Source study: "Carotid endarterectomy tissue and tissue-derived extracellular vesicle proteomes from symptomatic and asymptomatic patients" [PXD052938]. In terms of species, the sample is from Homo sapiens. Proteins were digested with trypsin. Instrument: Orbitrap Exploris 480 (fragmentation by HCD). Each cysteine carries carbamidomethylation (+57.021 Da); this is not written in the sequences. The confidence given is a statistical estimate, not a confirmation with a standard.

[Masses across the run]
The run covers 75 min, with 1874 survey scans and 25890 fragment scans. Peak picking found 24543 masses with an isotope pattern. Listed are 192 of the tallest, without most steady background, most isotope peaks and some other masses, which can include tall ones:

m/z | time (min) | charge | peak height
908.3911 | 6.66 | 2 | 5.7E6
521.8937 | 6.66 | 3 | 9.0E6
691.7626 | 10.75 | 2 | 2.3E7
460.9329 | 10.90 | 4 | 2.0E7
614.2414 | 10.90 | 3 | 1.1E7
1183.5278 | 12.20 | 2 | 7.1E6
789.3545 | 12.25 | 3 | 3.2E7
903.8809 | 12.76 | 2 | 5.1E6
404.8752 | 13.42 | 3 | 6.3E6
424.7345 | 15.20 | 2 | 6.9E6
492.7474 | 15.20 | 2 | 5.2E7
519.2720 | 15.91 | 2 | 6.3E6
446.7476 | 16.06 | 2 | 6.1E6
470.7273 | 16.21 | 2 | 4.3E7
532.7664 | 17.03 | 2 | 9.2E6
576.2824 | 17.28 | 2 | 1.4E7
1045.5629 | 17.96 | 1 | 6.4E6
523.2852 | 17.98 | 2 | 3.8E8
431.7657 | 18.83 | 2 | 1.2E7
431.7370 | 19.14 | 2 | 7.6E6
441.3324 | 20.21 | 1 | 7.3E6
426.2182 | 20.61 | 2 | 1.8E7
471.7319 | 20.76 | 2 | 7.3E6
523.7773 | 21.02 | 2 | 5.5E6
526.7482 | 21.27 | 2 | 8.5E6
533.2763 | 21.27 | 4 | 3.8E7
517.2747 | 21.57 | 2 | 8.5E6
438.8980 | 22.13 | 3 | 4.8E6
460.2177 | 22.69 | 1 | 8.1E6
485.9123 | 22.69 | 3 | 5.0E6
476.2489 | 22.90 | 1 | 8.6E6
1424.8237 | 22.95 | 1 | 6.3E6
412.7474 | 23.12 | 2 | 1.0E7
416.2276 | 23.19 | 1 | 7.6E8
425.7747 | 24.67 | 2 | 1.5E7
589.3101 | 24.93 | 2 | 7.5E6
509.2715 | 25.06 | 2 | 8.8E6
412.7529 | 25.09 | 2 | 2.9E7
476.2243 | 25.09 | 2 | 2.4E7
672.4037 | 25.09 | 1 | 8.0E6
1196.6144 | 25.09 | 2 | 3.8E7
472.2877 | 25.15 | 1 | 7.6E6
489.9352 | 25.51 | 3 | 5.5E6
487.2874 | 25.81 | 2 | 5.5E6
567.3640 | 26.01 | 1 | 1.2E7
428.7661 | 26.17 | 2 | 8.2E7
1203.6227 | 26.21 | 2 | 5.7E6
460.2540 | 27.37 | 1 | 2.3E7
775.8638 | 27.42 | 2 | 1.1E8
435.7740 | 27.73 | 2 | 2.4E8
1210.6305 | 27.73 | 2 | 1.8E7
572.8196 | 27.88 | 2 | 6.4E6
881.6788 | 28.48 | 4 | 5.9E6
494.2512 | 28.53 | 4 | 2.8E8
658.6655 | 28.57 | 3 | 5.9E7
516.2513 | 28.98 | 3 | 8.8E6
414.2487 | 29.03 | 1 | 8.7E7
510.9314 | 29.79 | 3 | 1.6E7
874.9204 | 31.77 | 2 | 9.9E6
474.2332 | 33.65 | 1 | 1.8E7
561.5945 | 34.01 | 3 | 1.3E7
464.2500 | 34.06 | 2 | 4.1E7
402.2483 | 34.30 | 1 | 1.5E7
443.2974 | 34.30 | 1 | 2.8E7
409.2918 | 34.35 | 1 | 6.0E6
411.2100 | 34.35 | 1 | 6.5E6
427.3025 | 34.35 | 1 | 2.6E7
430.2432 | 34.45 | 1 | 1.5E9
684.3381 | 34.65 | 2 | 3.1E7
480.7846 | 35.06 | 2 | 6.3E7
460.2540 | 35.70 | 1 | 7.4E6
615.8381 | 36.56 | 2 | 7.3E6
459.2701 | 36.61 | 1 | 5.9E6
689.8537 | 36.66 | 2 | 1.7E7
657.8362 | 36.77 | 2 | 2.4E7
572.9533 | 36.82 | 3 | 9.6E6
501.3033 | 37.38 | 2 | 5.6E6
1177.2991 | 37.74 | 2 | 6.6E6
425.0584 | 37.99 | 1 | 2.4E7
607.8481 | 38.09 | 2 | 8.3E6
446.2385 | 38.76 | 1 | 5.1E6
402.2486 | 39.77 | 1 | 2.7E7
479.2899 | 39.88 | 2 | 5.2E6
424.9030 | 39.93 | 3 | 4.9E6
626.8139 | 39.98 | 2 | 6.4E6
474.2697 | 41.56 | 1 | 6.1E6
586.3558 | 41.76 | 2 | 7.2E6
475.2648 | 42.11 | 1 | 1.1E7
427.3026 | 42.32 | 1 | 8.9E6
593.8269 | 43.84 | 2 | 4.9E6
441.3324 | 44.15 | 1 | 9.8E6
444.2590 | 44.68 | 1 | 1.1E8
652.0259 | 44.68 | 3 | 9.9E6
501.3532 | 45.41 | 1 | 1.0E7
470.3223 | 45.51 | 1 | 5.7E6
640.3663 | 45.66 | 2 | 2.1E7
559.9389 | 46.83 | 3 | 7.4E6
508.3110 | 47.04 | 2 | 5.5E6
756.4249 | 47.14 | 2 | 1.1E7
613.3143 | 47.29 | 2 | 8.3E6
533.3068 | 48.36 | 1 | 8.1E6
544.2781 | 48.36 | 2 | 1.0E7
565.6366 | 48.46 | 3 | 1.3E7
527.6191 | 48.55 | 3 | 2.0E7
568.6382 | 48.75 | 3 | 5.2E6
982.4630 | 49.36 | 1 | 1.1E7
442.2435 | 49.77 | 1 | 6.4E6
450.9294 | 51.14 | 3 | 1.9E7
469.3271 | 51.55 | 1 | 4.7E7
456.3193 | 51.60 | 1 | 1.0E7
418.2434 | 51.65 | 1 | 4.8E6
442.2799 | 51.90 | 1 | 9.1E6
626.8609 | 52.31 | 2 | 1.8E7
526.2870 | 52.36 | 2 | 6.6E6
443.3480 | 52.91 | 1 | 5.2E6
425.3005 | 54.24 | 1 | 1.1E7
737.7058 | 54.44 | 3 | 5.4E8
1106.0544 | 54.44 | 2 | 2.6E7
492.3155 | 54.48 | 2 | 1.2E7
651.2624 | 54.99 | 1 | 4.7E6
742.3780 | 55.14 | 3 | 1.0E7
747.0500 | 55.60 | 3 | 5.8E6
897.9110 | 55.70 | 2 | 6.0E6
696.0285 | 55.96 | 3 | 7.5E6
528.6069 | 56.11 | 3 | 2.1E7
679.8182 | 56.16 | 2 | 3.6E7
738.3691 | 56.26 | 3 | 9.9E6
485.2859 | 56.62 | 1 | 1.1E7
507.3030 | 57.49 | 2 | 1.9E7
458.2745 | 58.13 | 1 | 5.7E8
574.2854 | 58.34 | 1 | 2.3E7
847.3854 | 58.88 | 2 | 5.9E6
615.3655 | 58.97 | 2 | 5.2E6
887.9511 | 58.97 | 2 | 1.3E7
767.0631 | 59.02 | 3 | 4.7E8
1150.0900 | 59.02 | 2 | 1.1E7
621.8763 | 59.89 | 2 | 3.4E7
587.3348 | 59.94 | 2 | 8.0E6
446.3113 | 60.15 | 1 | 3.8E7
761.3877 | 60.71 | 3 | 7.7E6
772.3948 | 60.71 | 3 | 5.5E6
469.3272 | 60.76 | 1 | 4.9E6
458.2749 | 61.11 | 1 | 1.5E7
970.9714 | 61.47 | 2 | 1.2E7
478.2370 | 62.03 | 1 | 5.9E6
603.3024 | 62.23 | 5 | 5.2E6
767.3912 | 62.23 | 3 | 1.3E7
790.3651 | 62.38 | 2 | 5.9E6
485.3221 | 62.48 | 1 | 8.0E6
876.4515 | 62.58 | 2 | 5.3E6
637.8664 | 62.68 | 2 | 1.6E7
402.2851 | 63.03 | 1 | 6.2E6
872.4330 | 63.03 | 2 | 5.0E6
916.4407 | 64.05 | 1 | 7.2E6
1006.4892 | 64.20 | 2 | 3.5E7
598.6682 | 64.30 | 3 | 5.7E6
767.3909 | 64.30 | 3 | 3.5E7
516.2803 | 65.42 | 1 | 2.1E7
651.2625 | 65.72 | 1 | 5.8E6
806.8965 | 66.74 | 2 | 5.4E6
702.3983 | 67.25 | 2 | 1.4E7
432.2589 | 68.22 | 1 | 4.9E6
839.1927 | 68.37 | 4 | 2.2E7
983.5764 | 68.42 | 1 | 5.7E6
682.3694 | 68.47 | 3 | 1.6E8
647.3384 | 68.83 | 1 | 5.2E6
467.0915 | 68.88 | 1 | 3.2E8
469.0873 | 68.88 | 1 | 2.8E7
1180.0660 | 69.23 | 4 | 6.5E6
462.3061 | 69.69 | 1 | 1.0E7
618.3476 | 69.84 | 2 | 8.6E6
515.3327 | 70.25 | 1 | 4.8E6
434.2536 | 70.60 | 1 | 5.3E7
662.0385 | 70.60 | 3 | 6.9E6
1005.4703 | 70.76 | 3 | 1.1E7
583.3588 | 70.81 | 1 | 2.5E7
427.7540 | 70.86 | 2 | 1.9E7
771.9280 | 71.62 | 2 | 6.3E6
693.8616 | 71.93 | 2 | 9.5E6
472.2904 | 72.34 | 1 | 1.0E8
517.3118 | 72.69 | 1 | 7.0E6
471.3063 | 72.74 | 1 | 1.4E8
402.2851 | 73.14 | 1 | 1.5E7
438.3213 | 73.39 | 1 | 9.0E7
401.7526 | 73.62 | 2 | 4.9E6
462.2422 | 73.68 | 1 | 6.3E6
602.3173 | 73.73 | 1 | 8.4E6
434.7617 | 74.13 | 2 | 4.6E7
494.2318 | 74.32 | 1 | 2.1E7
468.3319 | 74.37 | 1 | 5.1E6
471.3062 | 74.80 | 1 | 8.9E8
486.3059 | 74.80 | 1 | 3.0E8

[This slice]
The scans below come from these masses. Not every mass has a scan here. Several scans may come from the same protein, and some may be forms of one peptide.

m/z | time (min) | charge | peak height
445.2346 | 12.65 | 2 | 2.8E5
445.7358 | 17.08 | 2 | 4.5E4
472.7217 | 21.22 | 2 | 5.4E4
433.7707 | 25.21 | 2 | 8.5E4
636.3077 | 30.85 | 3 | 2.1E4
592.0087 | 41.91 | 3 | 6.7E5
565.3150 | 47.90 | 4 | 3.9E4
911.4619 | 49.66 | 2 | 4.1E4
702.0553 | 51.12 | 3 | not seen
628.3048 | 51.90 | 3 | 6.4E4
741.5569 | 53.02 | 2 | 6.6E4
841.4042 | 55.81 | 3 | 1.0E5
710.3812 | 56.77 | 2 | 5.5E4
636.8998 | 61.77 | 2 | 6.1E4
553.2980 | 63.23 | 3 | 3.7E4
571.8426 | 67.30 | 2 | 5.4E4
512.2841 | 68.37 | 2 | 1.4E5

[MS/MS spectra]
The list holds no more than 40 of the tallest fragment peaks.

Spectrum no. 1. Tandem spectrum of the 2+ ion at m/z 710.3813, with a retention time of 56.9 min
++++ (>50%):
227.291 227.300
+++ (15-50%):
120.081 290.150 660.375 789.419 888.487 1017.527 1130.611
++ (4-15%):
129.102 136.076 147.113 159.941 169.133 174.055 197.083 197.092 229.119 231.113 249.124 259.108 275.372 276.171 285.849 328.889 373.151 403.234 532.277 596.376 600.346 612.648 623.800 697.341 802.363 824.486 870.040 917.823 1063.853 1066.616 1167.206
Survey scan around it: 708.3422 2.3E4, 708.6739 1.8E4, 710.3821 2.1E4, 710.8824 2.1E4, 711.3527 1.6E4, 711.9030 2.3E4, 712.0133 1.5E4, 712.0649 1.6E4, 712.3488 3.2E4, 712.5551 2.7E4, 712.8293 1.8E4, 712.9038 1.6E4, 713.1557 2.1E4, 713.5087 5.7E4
Peak identities: [(147.11, "y1 +K"), (660.38, "y6"), (789.42, "y7 +E"), (888.49, "y8 +V"), (1017.53, "y9 +E"), (1130.61, "y10 +L"), (290.15, "b2 +VW[+3.9949]"), (403.23, "b3 +L"), (532.28, "b4 +E"), (129.10, "y1-H2O"), (596.38, "y6-CH4SO"), (824.49, "y8-CH4SO"), (1066.62, "y10-CH4SO")]
Likeliest peptide: VW[+3.9949]LEVEPVGM[+15.9949]LK, likely; VW[+3.9949]LEVEP[+15.9949]VGMLK, long shot
Positional isomers that this scan does not fully resolve.

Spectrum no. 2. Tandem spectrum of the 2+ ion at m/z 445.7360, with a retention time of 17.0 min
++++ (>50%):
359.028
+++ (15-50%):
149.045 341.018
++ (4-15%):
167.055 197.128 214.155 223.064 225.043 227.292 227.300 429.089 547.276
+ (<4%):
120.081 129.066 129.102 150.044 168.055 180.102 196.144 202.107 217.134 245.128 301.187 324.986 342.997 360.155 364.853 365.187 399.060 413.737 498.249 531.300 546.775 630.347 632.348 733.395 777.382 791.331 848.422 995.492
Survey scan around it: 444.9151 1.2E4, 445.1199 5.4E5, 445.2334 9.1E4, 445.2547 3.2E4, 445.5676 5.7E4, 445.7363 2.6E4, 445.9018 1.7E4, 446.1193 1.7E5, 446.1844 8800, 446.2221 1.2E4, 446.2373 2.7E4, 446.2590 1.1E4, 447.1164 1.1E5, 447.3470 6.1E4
Peak identities: [(301.19, "y3 +PGK"), (630.35, "y6 +ESL"), (777.38, "y7 +M[+15.9949]"), (129.10, "y1-H2O"), (197.13, "b2-CH4SO"), (413.74, "precursor-CH4SO++")]
Likeliest peptide: LM[+15.9949]ESLPGK, toss-up

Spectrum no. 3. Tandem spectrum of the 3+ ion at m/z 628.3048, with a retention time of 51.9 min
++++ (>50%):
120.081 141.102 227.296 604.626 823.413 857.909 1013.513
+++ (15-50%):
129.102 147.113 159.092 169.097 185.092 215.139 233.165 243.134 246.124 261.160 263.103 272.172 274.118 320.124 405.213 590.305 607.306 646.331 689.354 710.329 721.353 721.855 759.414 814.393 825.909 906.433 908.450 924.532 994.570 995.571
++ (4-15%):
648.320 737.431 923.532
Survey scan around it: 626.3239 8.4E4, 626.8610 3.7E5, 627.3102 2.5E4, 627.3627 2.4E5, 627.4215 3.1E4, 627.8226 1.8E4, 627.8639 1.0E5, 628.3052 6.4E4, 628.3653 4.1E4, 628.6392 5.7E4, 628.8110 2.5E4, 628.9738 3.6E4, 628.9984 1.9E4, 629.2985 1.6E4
Peak identities: [(147.11, "y1 +K"), (908.45, "y7"), (590.31, "y10++ +TGL"), (721.35, "y12++ +FD"), (814.39, "y13++ +W"), (857.91, "y14++ +S"), (906.43, "y15++ +P"), (604.63, "y15+++"), (169.10, "b2 +AP"), (129.10, "y1-H2O"), (689.35, "y12-CH4SO++"), (825.91, "y14-CH4SO++"), (141.10, "a2"), (120.08, "imm. F"), (159.09, "imm. W"), (721.86, "y12++ iso1")]
Likeliest peptide: APSWFDTGLSEM[+15.9949]RLEK, very likely

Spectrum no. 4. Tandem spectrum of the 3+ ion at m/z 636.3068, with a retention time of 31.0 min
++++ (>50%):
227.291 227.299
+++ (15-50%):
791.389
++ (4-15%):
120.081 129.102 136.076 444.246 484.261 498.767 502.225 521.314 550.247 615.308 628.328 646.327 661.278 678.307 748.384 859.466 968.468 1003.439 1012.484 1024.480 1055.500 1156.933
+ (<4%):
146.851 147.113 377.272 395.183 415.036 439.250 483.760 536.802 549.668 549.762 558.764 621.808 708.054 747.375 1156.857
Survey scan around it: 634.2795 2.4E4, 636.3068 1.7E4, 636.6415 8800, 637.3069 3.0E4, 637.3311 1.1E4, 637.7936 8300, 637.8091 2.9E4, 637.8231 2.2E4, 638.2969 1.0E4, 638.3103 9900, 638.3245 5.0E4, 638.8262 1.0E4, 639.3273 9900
Peak identities: [(147.11, "y1 +K"), (550.25, "y6"), (678.31, "y7 +Q"), (791.39, "y8 +L"), (444.25, "b4"), (1003.44, "b9"), (502.23, "b9++"), (558.76, "b10++ +L"), (615.31, "b11++ +L"), (129.10, "y1-H2O"), (661.28, "y7-NH3"), (549.76, "b10-H2O++")]
Likeliest peptide: SDKLPEEM[+15.9949]GLLQGSSGDK, very likely

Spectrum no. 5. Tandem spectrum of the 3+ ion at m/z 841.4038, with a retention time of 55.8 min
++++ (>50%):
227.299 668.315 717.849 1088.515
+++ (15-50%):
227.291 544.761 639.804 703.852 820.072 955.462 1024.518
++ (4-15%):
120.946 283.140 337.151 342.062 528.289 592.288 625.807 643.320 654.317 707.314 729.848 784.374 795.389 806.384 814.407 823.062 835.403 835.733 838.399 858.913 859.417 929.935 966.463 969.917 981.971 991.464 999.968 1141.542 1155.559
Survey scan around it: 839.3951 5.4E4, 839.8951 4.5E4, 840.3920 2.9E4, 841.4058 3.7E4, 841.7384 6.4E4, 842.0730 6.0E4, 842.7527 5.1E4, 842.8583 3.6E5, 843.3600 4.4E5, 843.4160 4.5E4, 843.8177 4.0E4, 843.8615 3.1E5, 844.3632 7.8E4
Peak identities: [(592.29, "y6"), (707.31, "y7 +D"), (806.38, "y8 +V"), (991.46, "y10 +GQ"), (1088.52, "y11 +P"), (544.76, "y11++"), (784.37, "y15++"), (337.15, "b3 +[-17.0265]-QPQ"), (955.46, "b8"), (1141.54, "b9 +W"), (639.80, "b10++ +H"), (668.32, "b11++ +G"), (717.85, "b12++ +V"), (858.91, "b15++ +PGQ"), (528.29, "y6-CH4SO"), (643.32, "y7-CH4SO"), (1024.52, "y11-CH4SO"), (820.07, "precursor-CH4SO+++"), (835.40, "precursor-H2O+++"), (835.73, "precursor-NH3+++"), (283.14, "internal PGQ"), (859.42, "b15++ iso1")]
Likeliest peptide: [-17.0265]-QPQFISRDWHGVPGQVDAAM[+15.9949]AGR, very likely

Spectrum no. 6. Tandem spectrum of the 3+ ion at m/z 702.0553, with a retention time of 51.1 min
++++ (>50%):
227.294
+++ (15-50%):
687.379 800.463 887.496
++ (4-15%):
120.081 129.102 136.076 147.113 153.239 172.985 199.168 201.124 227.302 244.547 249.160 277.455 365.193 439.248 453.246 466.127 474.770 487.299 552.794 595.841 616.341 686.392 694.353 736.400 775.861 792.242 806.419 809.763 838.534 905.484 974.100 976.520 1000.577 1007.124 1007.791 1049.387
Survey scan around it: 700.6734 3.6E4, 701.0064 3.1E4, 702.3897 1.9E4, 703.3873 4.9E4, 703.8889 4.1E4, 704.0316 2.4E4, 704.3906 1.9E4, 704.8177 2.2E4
Peak identities: [(487.30, "y4"), (616.34, "y5 +E"), (687.38, "y6 +A"), (800.46, "y7 +L"), (887.50, "y8 +S"), (1000.58, "y9 +L"), (806.42, "b7"), (905.48, "b8 +V"), (453.25, "b8++"), (976.52, "b9 +A"), (552.79, "b10++ +Q"), (736.40, "b14-NH3++")]
Likeliest peptide: ILEAHQNVAQLSLAEAQLR, near certain

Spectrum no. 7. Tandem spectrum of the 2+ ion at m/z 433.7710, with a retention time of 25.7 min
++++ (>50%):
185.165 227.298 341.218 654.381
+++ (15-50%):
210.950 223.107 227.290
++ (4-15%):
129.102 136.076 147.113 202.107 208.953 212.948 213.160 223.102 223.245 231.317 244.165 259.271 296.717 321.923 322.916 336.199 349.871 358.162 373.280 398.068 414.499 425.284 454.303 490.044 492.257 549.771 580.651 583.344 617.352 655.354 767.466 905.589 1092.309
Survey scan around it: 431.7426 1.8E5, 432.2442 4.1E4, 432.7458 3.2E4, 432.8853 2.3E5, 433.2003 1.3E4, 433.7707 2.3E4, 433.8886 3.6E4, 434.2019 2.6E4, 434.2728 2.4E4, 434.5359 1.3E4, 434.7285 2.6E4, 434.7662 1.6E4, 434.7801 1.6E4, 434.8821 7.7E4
Peak identities: [(147.11, "y1 +K"), (244.17, "y2 +P"), (341.22, "y3 +P"), (454.30, "y4 +L"), (583.34, "y5 +E"), (654.38, "y6 +A"), (767.47, "y7 +I"), (213.16, "b2 +VI"), (129.10, "y1-H2O"), (185.17, "a2")]
Likeliest peptide: VIAELPPK, near certain

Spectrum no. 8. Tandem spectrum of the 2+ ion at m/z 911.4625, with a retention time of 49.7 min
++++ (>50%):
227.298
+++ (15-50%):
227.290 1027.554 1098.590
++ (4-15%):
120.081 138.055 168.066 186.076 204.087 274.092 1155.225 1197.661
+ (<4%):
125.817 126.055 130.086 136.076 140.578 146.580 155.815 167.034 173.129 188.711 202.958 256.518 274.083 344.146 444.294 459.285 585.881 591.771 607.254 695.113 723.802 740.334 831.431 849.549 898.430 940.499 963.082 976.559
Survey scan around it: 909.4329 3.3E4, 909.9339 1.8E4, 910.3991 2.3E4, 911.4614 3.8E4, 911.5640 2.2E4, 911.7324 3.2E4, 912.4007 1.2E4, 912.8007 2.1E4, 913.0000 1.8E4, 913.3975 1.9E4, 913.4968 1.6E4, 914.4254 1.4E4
Peak identities: [(444.29, "y4"), (831.43, "y8"), (1027.55, "y10 +PV"), (1098.59, "y11 +A"), (1197.66, "y12 +V"), (607.25, "b5-H2O"), (173.13, "a2"), (136.08, "imm. Y")]
Likeliest peptide: SINYM[+15.9949]VAPVTGNDVGIR, very likely

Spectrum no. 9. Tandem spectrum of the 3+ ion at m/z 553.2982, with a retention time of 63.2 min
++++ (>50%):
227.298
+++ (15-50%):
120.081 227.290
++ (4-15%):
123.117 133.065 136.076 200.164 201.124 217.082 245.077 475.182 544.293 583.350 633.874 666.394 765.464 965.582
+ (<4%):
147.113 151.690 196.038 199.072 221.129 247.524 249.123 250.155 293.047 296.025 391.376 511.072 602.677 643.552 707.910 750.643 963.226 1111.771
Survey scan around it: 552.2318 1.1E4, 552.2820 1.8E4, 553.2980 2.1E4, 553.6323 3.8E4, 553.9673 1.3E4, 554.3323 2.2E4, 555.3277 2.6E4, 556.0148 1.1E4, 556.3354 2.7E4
Peak identities: [(147.11, "y1 +K"), (666.39, "y5"), (765.46, "y6 +V"), (965.58, "y8 +SL"), (583.35, "y10++ +SL"), (633.87, "y11++ +T"), (245.08, "b2 +ED"), (475.18, "b4-H2O"), (217.08, "a2"), (120.08, "imm. F"), (136.08, "imm. Y")]
Likeliest peptide: EDFTSLSLVLYSRK, near certain

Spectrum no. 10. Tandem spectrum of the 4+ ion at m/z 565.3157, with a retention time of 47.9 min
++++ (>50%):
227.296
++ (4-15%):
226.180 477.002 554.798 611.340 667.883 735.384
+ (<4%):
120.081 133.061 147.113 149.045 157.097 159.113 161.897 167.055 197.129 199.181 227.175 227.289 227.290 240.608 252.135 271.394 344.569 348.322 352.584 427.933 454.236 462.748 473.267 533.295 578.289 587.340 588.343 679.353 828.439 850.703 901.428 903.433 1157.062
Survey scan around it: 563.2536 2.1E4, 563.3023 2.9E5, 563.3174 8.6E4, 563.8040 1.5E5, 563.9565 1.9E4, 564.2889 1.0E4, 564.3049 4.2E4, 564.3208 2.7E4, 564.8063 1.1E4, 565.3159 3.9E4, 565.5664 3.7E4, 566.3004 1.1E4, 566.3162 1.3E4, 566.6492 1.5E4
Peak identities: [(133.06, "y1 +N"), (462.75, "y8++"), (157.10, "b2 +GV"), (473.27, "b9++"), (554.80, "b10++ +Y"), (611.34, "b11++ +L"), (667.88, "b12++ +L"), (454.24, "y8-NH3++")]
Likeliest peptide: GVALHRPDVYLLPPAREQLN, very likely

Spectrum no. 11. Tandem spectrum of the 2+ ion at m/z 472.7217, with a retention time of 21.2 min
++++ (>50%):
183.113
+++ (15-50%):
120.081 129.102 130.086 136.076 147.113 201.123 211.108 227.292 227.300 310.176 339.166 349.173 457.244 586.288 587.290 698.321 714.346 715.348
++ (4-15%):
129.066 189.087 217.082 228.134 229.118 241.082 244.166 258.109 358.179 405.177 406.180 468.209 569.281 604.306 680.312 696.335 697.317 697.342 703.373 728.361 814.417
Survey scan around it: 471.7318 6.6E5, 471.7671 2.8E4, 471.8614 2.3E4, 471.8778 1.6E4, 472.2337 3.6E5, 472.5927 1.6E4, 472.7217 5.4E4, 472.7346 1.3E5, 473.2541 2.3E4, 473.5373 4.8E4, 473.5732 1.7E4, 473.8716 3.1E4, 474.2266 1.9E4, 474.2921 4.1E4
Peak identities: [(147.11, "y1 +K"), (244.17, "y2 +P"), (728.36, "y6"), (217.08, "b2 +TD"), (129.10, "y1-H2O"), (130.09, "y1-NH3"), (189.09, "a2"), (120.08, "imm. F"), (136.08, "imm. Y")]
Likeliest peptide: TDFSSYPK, toss-up

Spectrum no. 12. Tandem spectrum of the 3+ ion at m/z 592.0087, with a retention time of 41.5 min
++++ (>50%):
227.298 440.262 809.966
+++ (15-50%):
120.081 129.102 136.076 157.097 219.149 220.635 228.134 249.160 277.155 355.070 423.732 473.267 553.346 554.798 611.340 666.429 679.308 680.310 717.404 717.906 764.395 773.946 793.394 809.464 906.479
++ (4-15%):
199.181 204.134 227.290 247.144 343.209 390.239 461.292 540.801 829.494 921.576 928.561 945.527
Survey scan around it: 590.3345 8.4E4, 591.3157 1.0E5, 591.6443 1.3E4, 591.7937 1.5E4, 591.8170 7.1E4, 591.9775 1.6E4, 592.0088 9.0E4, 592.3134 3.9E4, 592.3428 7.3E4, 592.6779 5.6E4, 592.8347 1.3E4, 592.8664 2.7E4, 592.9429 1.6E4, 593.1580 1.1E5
Compared with scan 10, this peptide measures about 484.23 Da lighter. The peaks in common include that scan's b2, b9++, b10++ and b11++. Shifted by that mass, divided by the ion's charge: scan 10's y8++ to 220.64 (y4++ here).
Peak identities: [(343.21, "y3 +PAR"), (440.26, "y4 +P"), (220.64, "y4++"), (553.35, "y5 +L"), (666.43, "y6 +L"), (829.49, "y7 +Y"), (928.56, "y8 +V"), (717.40, "y12++"), (773.95, "y13++ +L"), (809.46, "y14++ +A"), (157.10, "b2 +GV"), (228.13, "b3 +A"), (423.73, "b8++"), (945.53, "b9 +V"), (473.27, "b9++"), (554.80, "b10++ +Y"), (611.34, "b11++ +L"), (129.10, "a2"), (249.16, "internal YL-CO"), (277.16, "internal YL"), (390.24, "internal YLL"), (136.08, "imm. Y"), (717.91, "y12++ iso1"), (809.97, "y14++ iso1")]
Likeliest peptide: GVALHRPDVYLLPPAR, near certain

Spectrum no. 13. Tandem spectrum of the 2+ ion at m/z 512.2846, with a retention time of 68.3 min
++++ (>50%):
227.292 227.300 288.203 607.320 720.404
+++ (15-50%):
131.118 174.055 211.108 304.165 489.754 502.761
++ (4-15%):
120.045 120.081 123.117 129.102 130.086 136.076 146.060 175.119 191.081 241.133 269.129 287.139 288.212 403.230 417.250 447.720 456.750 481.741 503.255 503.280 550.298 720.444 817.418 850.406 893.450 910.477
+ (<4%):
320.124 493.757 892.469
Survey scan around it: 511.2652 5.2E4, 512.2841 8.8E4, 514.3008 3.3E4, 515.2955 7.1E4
Peak identities: [(175.12, "y1 +R"), (288.20, "y2 +L"), (403.23, "y3 +D"), (550.30, "y4 +F"), (607.32, "y5 +G"), (720.40, "y6 +L"), (910.48, "y7 +W[+3.9949]"), (304.17, "b2 +LW[+3.9949]"), (417.25, "b3 +L"), (892.47, "y7-H2O"), (893.45, "y7-NH3"), (503.28, "precursor-H2O++"), (320.12, "internal GFD"), (120.08, "imm. F")]
Likeliest peptide: LW[+3.9949]LGFDLR, very likely

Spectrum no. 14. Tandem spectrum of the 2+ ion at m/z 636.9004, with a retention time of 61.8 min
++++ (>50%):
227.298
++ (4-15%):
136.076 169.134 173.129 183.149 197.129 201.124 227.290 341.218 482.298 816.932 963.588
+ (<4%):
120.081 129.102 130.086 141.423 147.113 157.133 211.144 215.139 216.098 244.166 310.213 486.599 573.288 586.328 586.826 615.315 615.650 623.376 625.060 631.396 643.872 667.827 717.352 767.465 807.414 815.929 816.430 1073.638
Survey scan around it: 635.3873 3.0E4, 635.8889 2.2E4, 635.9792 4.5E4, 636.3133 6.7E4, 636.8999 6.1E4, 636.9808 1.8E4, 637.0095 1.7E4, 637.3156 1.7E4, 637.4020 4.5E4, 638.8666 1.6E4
Compared with scan 7, the neutral mass is about 406.26 Da heavier. Shared peaks include that scan's y1, y2, y3 and y7.
Peak identities: [(147.11, "y1 +K"), (244.17, "y2 +P"), (341.22, "y3 +P"), (767.47, "y7"), (963.59, "y9 +PV"), (482.30, "y9++"), (197.13, "b2 +VP"), (310.21, "b3 +L"), (129.10, "y1-H2O"), (130.09, "y1-NH3"), (169.13, "a2"), (623.38, "internal PVIAEL")]
Likeliest peptide: VPLPVIAELPPK, near certain

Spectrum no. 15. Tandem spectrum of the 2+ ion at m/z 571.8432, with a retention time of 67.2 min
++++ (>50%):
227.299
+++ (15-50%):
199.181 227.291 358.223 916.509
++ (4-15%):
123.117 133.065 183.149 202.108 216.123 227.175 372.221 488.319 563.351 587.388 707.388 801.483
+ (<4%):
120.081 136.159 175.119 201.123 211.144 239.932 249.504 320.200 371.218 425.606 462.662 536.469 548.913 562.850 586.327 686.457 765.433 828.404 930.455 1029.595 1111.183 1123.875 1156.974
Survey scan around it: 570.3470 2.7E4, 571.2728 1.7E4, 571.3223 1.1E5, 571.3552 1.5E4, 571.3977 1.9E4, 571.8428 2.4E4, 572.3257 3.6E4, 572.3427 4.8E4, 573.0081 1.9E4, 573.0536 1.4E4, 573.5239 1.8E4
Peak identities: [(175.12, "y1 +R"), (488.32, "y4 +SLI"), (587.39, "y5 +V"), (686.46, "y6 +V"), (801.48, "y7 +D"), (916.51, "y8 +D"), (1029.60, "y9 +I"), (227.18, "b2 +LI"), (199.18, "a2")]
Likeliest peptide: LIDDVVSLIR, near certain

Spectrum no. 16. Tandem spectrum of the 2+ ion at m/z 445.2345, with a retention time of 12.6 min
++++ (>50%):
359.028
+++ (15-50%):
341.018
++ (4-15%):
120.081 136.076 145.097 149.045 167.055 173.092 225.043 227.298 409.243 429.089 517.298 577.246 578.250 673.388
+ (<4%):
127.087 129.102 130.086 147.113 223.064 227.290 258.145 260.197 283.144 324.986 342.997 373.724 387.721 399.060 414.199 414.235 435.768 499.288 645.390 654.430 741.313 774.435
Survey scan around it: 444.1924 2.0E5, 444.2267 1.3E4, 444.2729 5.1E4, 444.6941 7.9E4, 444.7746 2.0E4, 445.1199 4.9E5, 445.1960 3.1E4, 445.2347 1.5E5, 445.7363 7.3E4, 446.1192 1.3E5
Peak identities: [(147.11, "y1 +K"), (260.20, "y2 +I"), (517.30, "y4 +EQ"), (645.39, "y5 +K"), (774.44, "y6 +E"), (387.72, "y6++"), (129.10, "y1-H2O"), (130.09, "y1-NH3"), (499.29, "y4-H2O")]
Likeliest peptide: DEKEQIK, toss-up; DEKEQLK, toss-up
The sequence fits with Ile and with Leu.

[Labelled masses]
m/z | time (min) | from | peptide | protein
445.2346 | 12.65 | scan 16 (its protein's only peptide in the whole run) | DEKEQIK (I or L uncertain) | KRT84 (or a close relative) (rests on one peptide)
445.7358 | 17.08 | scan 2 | LM[+15.9949]ESLPGK (uncertain) | TNFRSF11B, if the peptide is right
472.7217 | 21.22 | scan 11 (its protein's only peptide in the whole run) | TDFSSYPK (only a guess) | MMP19, if the peptide is right (rests on one peptide)
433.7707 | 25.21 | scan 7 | VIAELPPK | IGHM (or a close relative)
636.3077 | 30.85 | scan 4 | SDKLPEEM[+15.9949]GLLQGSSGDK | MCAM
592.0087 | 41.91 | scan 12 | GVALHRPDVYLLPPAR | IGHM (or a close relative)
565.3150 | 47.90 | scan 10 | GVALHRPDVYLLPPAREQLN | IGHM (or a close relative)
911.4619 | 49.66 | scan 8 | SINYM[+15.9949]VAPVTGNDVGIR | SDCBP
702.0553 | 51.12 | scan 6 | ILEAHQNVAQLSLAEAQLR | FERMT3
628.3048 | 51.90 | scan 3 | APSWFDTGLSEM[+15.9949]RLEK | CRYAB
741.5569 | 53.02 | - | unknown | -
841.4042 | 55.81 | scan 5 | [-17.0265]-QPQFISRDWHGVPGQVDAAM[+15.9949]AGR | VTN
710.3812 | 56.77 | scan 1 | VW[+3.9949]LEVEPVGM[+15.9949]LK (site uncertain) | MCAM
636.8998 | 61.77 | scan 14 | VPLPVIAELPPK | IGHM (or a close relative)
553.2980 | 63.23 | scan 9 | EDFTSLSLVLYSRK | GC
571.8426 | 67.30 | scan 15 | LIDDVVSLIR | C9
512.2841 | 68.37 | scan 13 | LW[+3.9949]LGFDLR | GGT5

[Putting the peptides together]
- Scans 1 and 4: 2 peptides of Cell surface glycoprotein MUC18 (MCAM, P43121). These scans cover residues 252-263 and 614-631 of its 646 residues.
- Scans 7, 10, 12 and 14: 4 peptides of Immunoglobulin heavy constant mu (IGHM, P01871). These scans cover residues 101-112 and 323-342 of its 474 residues. Each could also come from a close relative.